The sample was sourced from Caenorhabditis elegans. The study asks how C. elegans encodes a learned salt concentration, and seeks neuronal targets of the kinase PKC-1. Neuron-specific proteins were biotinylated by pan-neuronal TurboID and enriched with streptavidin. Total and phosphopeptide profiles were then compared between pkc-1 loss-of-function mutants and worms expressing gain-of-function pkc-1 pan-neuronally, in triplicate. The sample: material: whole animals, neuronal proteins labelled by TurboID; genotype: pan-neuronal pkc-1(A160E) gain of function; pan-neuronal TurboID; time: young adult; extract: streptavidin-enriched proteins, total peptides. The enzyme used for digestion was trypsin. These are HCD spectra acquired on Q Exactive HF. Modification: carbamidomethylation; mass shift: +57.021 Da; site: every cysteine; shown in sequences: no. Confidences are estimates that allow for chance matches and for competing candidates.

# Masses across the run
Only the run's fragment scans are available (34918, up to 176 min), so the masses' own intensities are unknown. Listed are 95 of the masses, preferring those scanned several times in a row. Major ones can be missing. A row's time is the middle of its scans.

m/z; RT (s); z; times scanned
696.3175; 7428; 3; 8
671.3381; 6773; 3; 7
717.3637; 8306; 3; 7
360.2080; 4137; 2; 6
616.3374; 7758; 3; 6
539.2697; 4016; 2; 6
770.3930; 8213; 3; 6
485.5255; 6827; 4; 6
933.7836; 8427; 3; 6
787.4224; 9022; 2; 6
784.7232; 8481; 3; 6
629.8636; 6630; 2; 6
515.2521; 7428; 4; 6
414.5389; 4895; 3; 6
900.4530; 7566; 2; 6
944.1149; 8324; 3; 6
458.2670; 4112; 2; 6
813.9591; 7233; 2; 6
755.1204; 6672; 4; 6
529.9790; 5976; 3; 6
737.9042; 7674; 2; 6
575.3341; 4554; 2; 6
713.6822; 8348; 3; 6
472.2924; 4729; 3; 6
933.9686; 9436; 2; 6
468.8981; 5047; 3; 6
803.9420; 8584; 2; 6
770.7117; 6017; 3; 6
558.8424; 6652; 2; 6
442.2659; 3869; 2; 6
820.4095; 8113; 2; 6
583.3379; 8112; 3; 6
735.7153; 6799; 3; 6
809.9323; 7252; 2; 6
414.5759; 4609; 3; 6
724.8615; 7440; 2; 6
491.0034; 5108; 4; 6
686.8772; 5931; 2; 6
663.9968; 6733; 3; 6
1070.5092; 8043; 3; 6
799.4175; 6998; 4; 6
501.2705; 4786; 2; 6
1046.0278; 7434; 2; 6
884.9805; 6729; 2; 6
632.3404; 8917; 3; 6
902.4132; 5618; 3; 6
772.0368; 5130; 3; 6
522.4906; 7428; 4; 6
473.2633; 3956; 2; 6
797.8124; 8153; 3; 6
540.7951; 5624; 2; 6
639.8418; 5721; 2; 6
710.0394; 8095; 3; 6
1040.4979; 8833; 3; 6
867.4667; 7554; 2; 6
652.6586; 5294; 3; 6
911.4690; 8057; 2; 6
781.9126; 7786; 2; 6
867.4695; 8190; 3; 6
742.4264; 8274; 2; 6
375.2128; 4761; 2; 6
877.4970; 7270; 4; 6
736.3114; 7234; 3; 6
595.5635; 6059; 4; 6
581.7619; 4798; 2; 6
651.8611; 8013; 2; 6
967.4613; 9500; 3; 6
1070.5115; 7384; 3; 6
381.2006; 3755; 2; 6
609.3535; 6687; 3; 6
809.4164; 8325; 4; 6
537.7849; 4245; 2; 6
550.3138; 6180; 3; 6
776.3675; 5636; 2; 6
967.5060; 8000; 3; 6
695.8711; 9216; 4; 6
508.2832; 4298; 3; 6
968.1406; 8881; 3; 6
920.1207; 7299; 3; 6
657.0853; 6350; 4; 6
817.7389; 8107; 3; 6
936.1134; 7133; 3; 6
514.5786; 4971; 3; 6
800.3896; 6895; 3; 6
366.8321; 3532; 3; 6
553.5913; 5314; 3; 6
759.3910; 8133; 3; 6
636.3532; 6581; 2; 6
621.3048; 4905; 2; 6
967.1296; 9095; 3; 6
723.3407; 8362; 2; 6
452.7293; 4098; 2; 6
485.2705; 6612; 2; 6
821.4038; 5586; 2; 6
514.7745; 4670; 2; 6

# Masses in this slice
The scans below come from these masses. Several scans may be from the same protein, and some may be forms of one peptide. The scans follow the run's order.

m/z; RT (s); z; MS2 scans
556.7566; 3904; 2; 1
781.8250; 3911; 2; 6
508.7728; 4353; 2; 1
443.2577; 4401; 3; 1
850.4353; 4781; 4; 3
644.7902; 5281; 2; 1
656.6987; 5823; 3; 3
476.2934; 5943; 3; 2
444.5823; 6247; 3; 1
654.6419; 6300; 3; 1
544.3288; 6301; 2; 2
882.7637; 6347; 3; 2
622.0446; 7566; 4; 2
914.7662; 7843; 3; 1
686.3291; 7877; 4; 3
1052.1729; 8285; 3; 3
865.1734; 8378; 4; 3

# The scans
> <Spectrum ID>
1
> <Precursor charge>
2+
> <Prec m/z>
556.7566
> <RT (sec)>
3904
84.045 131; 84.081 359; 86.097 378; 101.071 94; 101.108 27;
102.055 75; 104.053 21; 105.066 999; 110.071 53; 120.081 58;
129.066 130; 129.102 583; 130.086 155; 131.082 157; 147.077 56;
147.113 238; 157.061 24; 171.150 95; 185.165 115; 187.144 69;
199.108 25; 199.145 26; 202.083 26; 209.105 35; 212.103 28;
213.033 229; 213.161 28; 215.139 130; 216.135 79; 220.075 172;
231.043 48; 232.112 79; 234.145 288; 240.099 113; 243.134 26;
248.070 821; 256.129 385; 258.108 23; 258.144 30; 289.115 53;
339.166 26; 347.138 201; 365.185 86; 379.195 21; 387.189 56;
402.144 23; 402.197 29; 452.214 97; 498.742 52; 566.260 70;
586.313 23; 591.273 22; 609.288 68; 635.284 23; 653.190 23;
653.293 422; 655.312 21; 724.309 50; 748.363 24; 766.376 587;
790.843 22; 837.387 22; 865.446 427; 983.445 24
Peptide matches:
#1 SCVISNSMSK 0.99
Fragment ions: 84.081 is imm. K-NH3; 86.097 is imm. L/I; 101.108 is imm. K; 104.053 is imm. M; 129.102 is y1-H2O; 130.086 is y1-NH3; 147.113 is y1; 185.165 is int(VI-CO); 202.083 is int(SN); 213.161 is int(VI); 216.135 is y2-H2O; 220.075 is a2; 234.145 is y2; 248.070 is b2; 289.115 is int(SNS); 347.138 is b3; 365.185 is y3; 402.197 is int(ISNS); 452.214 is y4; 566.260 is y5; 635.284 is y6-H2O; 653.293 is y6; 748.363 is y7-H2O; 766.376 is y7; 865.446 is y8

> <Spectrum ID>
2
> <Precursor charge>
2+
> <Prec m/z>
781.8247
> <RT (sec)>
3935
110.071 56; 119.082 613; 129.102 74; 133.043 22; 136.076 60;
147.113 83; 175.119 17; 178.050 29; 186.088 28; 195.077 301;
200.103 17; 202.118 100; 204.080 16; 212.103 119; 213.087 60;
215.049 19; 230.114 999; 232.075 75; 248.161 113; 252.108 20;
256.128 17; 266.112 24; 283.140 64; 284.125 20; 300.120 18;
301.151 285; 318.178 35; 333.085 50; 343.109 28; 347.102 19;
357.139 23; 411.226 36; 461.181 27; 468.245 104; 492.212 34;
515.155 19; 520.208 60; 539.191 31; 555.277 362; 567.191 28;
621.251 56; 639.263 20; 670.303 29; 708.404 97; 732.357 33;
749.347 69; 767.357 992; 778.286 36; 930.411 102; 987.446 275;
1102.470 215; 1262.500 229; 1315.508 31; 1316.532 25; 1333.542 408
Peptide matches: unidentified

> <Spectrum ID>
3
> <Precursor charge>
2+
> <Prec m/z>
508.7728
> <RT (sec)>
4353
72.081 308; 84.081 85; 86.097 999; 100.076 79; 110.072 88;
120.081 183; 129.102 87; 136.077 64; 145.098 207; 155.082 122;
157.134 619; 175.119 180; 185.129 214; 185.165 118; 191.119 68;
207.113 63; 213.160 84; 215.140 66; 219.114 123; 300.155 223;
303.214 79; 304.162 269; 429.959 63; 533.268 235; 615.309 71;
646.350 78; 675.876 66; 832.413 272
Peptide matches:
#1 ALDAITEGAR 0.99
Fragment ions: 86.097 is imm. L/I; 157.134 is a2; 175.119 is y1; 185.129 is b2; 215.140 is int(IT); 300.155 is b3; 533.268 is y5; 646.350 is y6; 832.413 is y8

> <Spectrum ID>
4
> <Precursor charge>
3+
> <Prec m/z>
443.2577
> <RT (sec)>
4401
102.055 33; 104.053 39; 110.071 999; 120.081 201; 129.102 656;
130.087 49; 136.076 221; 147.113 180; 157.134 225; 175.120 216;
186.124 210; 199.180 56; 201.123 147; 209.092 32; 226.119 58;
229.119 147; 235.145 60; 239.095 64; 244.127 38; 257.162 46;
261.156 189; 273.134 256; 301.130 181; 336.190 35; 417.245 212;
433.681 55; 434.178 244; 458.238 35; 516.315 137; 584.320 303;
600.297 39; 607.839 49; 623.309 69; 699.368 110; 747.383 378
Peptide matches:
#1 IDAGKDVIVGVNK 0.99
Fragment ions: 129.102 is y1-H2O; 130.087 is y1-NH3; 147.113 is y1; 201.123 is a2; 229.119 is b2; 244.127 is y2-NH3; 257.162 is int(AGK); 261.156 is y2; 417.245 is y4; 516.315 is y5; 600.297 is b6; 607.839 is y12^2; 699.368 is b7

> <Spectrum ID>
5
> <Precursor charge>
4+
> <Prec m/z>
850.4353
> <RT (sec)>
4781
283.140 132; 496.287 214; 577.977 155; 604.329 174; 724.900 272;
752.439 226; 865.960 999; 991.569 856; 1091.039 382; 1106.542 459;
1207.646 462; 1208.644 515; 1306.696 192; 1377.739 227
Peptide matches:
#1 GLKPSYQSSTGISSSSTPNAAAVSEPAAPRPSAPK 0.60
#2 another sequence or form 0.40
Fragment ions: 283.140 is int(PNA); 496.287 is y10^2; 604.329 is y12^2; 724.900 is y15^2; 752.439 is y7; 865.960 is y18^2; 991.569 is y10; 1106.542 is b11; 1207.646 is y12; 1208.644 is y12 isotope; 1306.696 is y13; 1377.739 is y14

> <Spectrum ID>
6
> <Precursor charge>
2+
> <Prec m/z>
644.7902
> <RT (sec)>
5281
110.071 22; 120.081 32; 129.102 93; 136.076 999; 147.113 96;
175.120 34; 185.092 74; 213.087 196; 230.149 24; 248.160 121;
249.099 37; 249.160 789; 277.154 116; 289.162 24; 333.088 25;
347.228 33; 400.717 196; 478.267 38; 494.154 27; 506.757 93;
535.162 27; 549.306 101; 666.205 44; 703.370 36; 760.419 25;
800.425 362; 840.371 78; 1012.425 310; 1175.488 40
Peptide matches:
#1 LYGDCMAMVTK 0.99
Fragment ions: 129.102 is y1-H2O; 136.076 is imm. Y; 147.113 is y1; 230.149 is y2-H2O; 248.160 is y2; 249.160 is a2; 277.154 is b2; 333.088 is int(GDC); 347.228 is y3; 478.267 is y4; 494.154 is int(CMAM); 549.306 is y5; 840.371 is y7; 1012.425 is y9; 1175.488 is y10

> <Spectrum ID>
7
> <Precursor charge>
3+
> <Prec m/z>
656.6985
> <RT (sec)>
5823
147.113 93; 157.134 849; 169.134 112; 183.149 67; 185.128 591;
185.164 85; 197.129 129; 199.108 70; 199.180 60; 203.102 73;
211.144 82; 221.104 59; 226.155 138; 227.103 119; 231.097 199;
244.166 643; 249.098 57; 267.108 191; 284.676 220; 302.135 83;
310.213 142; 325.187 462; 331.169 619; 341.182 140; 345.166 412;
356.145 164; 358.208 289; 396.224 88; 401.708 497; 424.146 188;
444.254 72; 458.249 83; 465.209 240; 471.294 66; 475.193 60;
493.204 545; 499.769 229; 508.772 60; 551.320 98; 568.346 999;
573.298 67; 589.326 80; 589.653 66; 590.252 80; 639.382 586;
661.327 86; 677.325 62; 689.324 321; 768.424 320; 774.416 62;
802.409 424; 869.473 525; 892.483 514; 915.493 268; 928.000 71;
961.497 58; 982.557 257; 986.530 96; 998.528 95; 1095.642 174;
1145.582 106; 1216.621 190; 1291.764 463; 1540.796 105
Peptide matches:
#1 IAPEEHPVLLTEAPLNPK 0.99
Fragment ions: 147.113 is y1; 157.134 is a2; 169.134 is int(PV-CO); 183.149 is int(PL-CO); 185.128 is b2; 197.129 is int(PV); 199.108 is int(PE-CO); 203.102 is int(TE-CO); 211.144 is int(PL); 226.155 is y2-H2O; 227.103 is int(PE); 231.097 is int(TE); 244.166 is y2; 249.098 is int(EH-H2O); 267.108 is int(EH); 284.676 is y5^2; 302.135 is int(TEA); 310.213 is int(PVL); 325.187 is int(PLN); 341.182 is y3-NH3; 356.145 is int(PEE); 358.208 is y3; 396.224 is int(APLN); 471.294 is y4; 493.204 is int(PEEH); 551.320 is y5-NH3; 568.346 is y5; 639.382 is y6; 677.325 is b6; 689.324 is int(PEEHPV); 768.424 is y7; 869.473 is y8; 892.483 is y16^2; 928.000 is y17^2; 982.557 is y9; 986.530 is b9; 1095.642 is y10; 1291.764 is y12

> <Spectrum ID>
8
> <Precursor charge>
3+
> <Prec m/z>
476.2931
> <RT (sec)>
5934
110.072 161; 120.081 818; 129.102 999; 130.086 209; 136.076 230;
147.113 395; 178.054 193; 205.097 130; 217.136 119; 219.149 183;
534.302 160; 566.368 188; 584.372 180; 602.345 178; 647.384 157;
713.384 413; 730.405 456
Peptide matches:
#1 KLLAGTIQNDILK 0.90
Fragment ions: 129.102 is y1-H2O; 130.086 is y1-NH3; 147.113 is y1; 566.368 is b6-H2O; 584.372 is b6; 602.345 is y5; 713.384 is y6-NH3; 730.405 is y6

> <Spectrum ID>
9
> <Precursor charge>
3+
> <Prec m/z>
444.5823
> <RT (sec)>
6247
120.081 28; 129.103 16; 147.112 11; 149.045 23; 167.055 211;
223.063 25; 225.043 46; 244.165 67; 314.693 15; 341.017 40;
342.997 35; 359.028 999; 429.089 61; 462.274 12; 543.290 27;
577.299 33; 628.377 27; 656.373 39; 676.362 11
Peptide matches:
#1 SRLEGLVDAFPK 0.90
Fragment ions: 120.081 is imm. F; 129.103 is y1-H2O; 147.112 is y1; 244.165 is y2; 462.274 is y4; 543.290 is b5; 577.299 is y5; 628.377 is a6; 656.373 is b6; 676.362 is y6

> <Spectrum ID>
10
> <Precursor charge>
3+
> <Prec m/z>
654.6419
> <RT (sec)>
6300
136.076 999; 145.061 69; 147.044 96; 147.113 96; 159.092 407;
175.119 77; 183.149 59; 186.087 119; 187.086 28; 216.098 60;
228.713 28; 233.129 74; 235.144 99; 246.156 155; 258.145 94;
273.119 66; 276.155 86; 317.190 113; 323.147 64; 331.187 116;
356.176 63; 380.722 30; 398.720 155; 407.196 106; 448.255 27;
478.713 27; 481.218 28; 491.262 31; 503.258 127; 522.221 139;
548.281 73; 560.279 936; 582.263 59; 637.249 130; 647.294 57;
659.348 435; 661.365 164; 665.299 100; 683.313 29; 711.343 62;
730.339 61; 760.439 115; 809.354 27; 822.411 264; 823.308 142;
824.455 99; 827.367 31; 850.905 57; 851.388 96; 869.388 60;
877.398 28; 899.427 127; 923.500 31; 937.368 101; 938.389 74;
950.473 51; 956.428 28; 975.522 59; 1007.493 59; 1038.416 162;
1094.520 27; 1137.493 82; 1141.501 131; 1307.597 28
Peptide matches: no confident match
Several fragments fit a peptide of similar m/z: NAHSATTWSGQYVGGAEAR (3+, m/z 654.97): 175.119 is y1; 186.087 is b2; 246.156 is y2; 323.147 is b3; 481.218 is b5; 503.258 is y5; 560.279 is y6; 582.263 is b6; 659.348 is y7; 683.313 is b7; 822.411 is y8; 869.388 is b8; 950.473 is y9; 956.428 is b9; 1007.493 is y10; 1094.520 is y11; 1141.501 is b11

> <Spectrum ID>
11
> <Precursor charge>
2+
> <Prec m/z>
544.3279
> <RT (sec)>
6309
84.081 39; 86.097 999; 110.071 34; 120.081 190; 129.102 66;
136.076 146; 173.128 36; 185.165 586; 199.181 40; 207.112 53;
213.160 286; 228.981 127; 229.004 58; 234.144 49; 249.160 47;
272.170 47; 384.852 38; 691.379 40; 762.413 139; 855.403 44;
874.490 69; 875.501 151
Peptide matches:
#1 VLIAACILSK 0.90
Fragment ions: 84.081 is imm. K-NH3; 86.097 is imm. L/I; 129.102 is y1-H2O; 185.165 is a2; 213.160 is b2; 234.144 is y2; 691.379 is y6; 762.413 is y7; 875.501 is y8

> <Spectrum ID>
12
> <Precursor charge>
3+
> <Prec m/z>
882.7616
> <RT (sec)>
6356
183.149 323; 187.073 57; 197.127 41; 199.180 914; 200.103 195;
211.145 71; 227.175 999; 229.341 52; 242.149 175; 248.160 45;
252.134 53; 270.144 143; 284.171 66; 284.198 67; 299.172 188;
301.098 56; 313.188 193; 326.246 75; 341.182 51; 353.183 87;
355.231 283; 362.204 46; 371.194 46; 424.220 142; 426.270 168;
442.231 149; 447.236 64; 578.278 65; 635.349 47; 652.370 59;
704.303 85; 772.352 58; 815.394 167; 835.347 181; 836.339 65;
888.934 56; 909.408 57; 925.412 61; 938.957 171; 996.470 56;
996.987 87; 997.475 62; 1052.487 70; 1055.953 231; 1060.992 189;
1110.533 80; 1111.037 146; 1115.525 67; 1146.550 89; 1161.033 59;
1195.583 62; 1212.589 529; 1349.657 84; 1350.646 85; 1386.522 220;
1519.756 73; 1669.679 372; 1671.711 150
Peptide matches:
#1 IIVPLPTATAPSVGECDGEYEYHK 0.90
Fragment ions: 199.180 is a2; 227.175 is b2; 252.134 is int(PTA-H2O); 270.144 is int(PTA); 284.171 is y2; 326.246 is b3; 341.182 is int(ATAP); 371.194 is int(PTAT); 442.231 is int(PTATA); 447.236 is y3; 835.347 is y14^2; 925.412 is y7; 1055.953 is y19^2; 1161.033 is y21^2; 1386.522 is y11; 1669.679 is y14

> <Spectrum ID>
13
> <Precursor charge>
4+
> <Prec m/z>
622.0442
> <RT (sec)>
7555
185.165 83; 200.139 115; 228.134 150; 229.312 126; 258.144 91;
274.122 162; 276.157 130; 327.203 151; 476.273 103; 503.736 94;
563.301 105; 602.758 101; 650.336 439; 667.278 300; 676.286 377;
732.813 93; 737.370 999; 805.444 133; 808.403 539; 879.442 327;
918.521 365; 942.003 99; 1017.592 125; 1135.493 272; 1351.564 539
Peptide matches:
#1 LCYVAHDFESELAAAASSSSLEK 0.99
Fragment ions: 258.144 is y2-H2O; 274.122 is b2; 276.157 is y2; 327.203 is int(LAAA); 476.273 is y4; 563.301 is y5; 602.758 is b10-H2O^2; 650.336 is y6; 667.278 is b11-H2O^2; 676.286 is b11^2; 737.370 is y7; 808.403 is y8; 879.442 is y9; 1135.493 is b9; 1351.564 is b11

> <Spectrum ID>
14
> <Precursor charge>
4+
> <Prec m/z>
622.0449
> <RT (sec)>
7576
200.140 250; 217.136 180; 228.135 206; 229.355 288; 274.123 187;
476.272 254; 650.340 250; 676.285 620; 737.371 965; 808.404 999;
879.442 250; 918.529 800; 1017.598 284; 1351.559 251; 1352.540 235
The same precursor as scan 13 and at about the same time. Recurring here: scan 13's b2, b11, b11^2, y4, y6, y7, y8 and y9.
Peptide matches:
#1 LCYVAHDFESELAAAASSSSLEK 0.90
Fragment ions: 274.123 is b2; 476.272 is y4; 650.340 is y6; 676.285 is b11^2; 737.371 is y7; 808.404 is y8; 879.442 is y9; 1351.559 is b11

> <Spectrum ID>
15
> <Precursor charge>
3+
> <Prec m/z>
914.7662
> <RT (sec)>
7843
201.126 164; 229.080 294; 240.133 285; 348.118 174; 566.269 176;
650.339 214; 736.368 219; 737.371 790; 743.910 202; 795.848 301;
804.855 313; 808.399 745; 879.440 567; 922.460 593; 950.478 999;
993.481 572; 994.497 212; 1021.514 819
Against scan 14, the neutral mass is about 257.13 Da heavier. Recurring here: that scan's y6, y7, y8 and y9. Shifted by that mass, divided by the ion's charge: that scan's b11^2 to 804.855 (b13^2 here).
Peptide matches:
#1 EKLCYVAHDFESELAAAASSSSLEK 0.90
Fragment ions: 240.133 is b2-H2O; 650.339 is y6; 737.371 is y7; 795.848 is b13-H2O^2; 804.855 is b13^2; 808.399 is y8; 879.440 is y9; 950.478 is y10; 1021.514 is y11

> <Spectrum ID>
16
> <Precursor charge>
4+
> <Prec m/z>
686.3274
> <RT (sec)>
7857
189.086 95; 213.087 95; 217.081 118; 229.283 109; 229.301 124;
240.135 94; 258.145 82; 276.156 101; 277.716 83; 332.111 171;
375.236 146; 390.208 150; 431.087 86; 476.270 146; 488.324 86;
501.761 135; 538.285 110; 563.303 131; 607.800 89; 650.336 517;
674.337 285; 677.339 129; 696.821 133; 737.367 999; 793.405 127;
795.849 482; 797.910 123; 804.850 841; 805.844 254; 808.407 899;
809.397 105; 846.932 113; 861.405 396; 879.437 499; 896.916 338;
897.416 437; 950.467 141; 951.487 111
Same neutral mass as scan 15, at another charge and at about the same time. Shared peaks include that scan's b13^2, y6, y7, y8, y9 and y10.
Peptide matches:
#1 EKLCYVAHDFESELAAAASSSSLEK 0.99
Fragment ions: 189.086 is int(ES-CO); 217.081 is int(ES); 240.135 is b2-H2O; 258.145 is b2; 276.156 is y2; 476.270 is y4; 563.303 is y5; 650.336 is y6; 696.821 is b11^2; 737.367 is y7; 793.405 is b6; 795.849 is b13-H2O^2; 804.850 is b13^2; 808.407 is y8; 861.405 is b14^2; 879.437 is y9; 896.916 is b15^2; 897.416 is b15^2 isotope; 950.467 is y10

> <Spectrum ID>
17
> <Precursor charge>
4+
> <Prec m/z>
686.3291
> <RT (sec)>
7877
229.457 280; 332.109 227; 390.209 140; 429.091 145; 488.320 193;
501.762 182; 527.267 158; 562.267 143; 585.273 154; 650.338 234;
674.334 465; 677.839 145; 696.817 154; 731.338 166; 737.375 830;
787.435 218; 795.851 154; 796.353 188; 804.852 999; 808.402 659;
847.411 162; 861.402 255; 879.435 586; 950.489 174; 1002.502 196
The same precursor as scan 16 and at about the same time. Recurring here: scan 16's b11^2, b13^2, b14^2, y6, y7, y8 and y9.
Peptide matches:
#1 EKLCYVAHDFESELAAAASSSSLEK 0.90
Fragment ions: 650.338 is y6; 696.817 is b11^2; 731.338 is b12-H2O^2; 737.375 is y7; 795.851 is b13-H2O^2; 796.353 is b13-NH3^2; 804.852 is b13^2; 808.402 is y8; 847.411 is b7-NH3; 861.402 is b14^2; 879.435 is y9; 950.489 is y10

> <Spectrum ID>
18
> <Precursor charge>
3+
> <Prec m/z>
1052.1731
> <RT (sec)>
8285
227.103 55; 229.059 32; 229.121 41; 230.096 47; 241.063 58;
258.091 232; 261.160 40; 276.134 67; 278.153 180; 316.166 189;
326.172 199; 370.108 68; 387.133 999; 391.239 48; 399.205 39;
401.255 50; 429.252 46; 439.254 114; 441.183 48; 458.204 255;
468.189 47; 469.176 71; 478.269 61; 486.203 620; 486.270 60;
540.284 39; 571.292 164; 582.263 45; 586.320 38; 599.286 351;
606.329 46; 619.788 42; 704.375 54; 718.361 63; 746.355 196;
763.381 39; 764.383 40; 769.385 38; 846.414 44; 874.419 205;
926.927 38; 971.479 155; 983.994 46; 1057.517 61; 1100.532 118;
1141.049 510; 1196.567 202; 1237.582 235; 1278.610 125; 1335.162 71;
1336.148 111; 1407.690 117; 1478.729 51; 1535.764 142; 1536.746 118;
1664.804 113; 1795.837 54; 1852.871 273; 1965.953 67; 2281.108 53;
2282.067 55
Peptide matches:
#1 CPEVLFQPAFIGMEGAGIHETTYQSIMK 0.99
Fragment ions: 227.103 is int(PE); 230.096 is a2; 258.091 is b2; 261.160 is int(LF); 276.134 is int(FQ); 278.153 is y2; 316.166 is int(PAF); 326.172 is int(PEV); 387.133 is b3; 391.239 is y3; 429.252 is int(PAFI); 439.254 is int(PEVL); 458.204 is a4; 468.189 is b4-H2O; 478.269 is y4; 486.203 is b4; 486.270 is int(LFQP); 571.292 is a5; 586.320 is int(PEVLF); 599.286 is b5; 606.329 is y5; 718.361 is a6; 746.355 is b6; 769.385 is y6; 846.414 is a7; 874.419 is b7; 926.927 is y17^2; 971.479 is b8; 1100.532 is y9; 1141.049 is y21^2; 1196.567 is y22-NH3^2; 1237.582 is y10; 1278.610 is y23^2; 1335.162 is y24^2; 1407.690 is y12; 1478.729 is y13; 1535.764 is y14; 1664.804 is y15; 1795.837 is y16; 1852.871 is y17; 1965.953 is y18; 2281.108 is y21

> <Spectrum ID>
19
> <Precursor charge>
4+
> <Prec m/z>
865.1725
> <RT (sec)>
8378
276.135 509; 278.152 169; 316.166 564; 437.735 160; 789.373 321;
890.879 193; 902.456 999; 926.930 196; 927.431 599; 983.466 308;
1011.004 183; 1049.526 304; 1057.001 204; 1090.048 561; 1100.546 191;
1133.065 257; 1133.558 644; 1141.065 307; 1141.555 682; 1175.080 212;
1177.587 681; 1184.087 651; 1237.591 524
Compared with scan 18, this peptide measures about 303.16 Da heavier. Recurring here: that scan's y2, y9, y10, y17^2 and y21^2. Shifted by that mass: scan 18's b4 to 789.373 (b6 here), b5 to 902.456 (b7 here), b6 to 1049.526 (b8 here), b7 to 1177.587 (b9 here).
Peptide matches:
#1 FRCPEVLFQPAFIGMEGAGIHETTYQSIMK 0.90
Fragment ions: 276.135 is int(FQ); 278.152 is y2; 316.166 is int(PAF); 789.373 is b6; 902.456 is b7; 926.930 is y17^2; 983.466 is y18^2; 1049.526 is b8; 1057.001 is y19^2; 1100.546 is y9; 1141.065 is y21^2; 1177.587 is b9; 1237.591 is y10

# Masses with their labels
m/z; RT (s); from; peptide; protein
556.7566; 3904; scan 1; SCVISNSMSK; spig-11
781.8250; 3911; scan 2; no label; -
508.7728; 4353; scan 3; ALDAITEGAR; mmcm-1
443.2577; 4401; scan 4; IDAGKDVIVGVNK; mmcm-1
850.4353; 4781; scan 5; GLKPSYQSSTGISSSSTPNAAAVSEPAAPRPSAPK (uncertain); copd-1, if the peptide is right
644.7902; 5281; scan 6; LYGDCMAMVTK; spig-11
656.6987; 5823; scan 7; IAPEEHPVLLTEAPLNPK; act-5
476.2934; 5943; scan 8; KLLAGTIQNDILK; mmcm-1
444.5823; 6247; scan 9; SRLEGLVDAFPK; copd-1
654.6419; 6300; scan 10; no label; -
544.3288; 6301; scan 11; VLIAACILSK; copd-1
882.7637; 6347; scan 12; IIVPLPTATAPSVGECDGEYEYHK; copd-1
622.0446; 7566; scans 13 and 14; LCYVAHDFESELAAAASSSSLEK; act-5
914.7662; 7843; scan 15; EKLCYVAHDFESELAAAASSSSLEK; act-5
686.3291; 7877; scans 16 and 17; EKLCYVAHDFESELAAAASSSSLEK; act-5
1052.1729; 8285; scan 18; CPEVLFQPAFIGMEGAGIHETTYQSIMK; act-5
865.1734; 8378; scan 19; FRCPEVLFQPAFIGMEGAGIHETTYQSIMK; act-5

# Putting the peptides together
- Scans 1 and 6: 2 peptides of DUF19 domain-containing protein (spig-11, H2L0C8). These scans cover residues 72-81 and 146-156 of its 198 residues.
- Scans 3, 4 and 8: 3 peptides of Probable methylmalonyl-CoA mutase, mitochondrial (mmcm-1, Q23381). These scans cover residues 203-215, 471-483 and 525-534 of its 744 residues.
- Scans 7, 13, 14, 15, 16, 17, 18 and 19: 5 peptides of Actin (act-5, O45815). These scans cover residues 96-113, 214-238 and 255-284 of its 375 residues.
- Scans 9, 11 and 12: 3 peptides of Probable coatomer subunit delta (copd-1, Q09236). These scans cover residues 2-11, 28-39 and 414-437 of its 515 residues. Scan 5 may belong here too.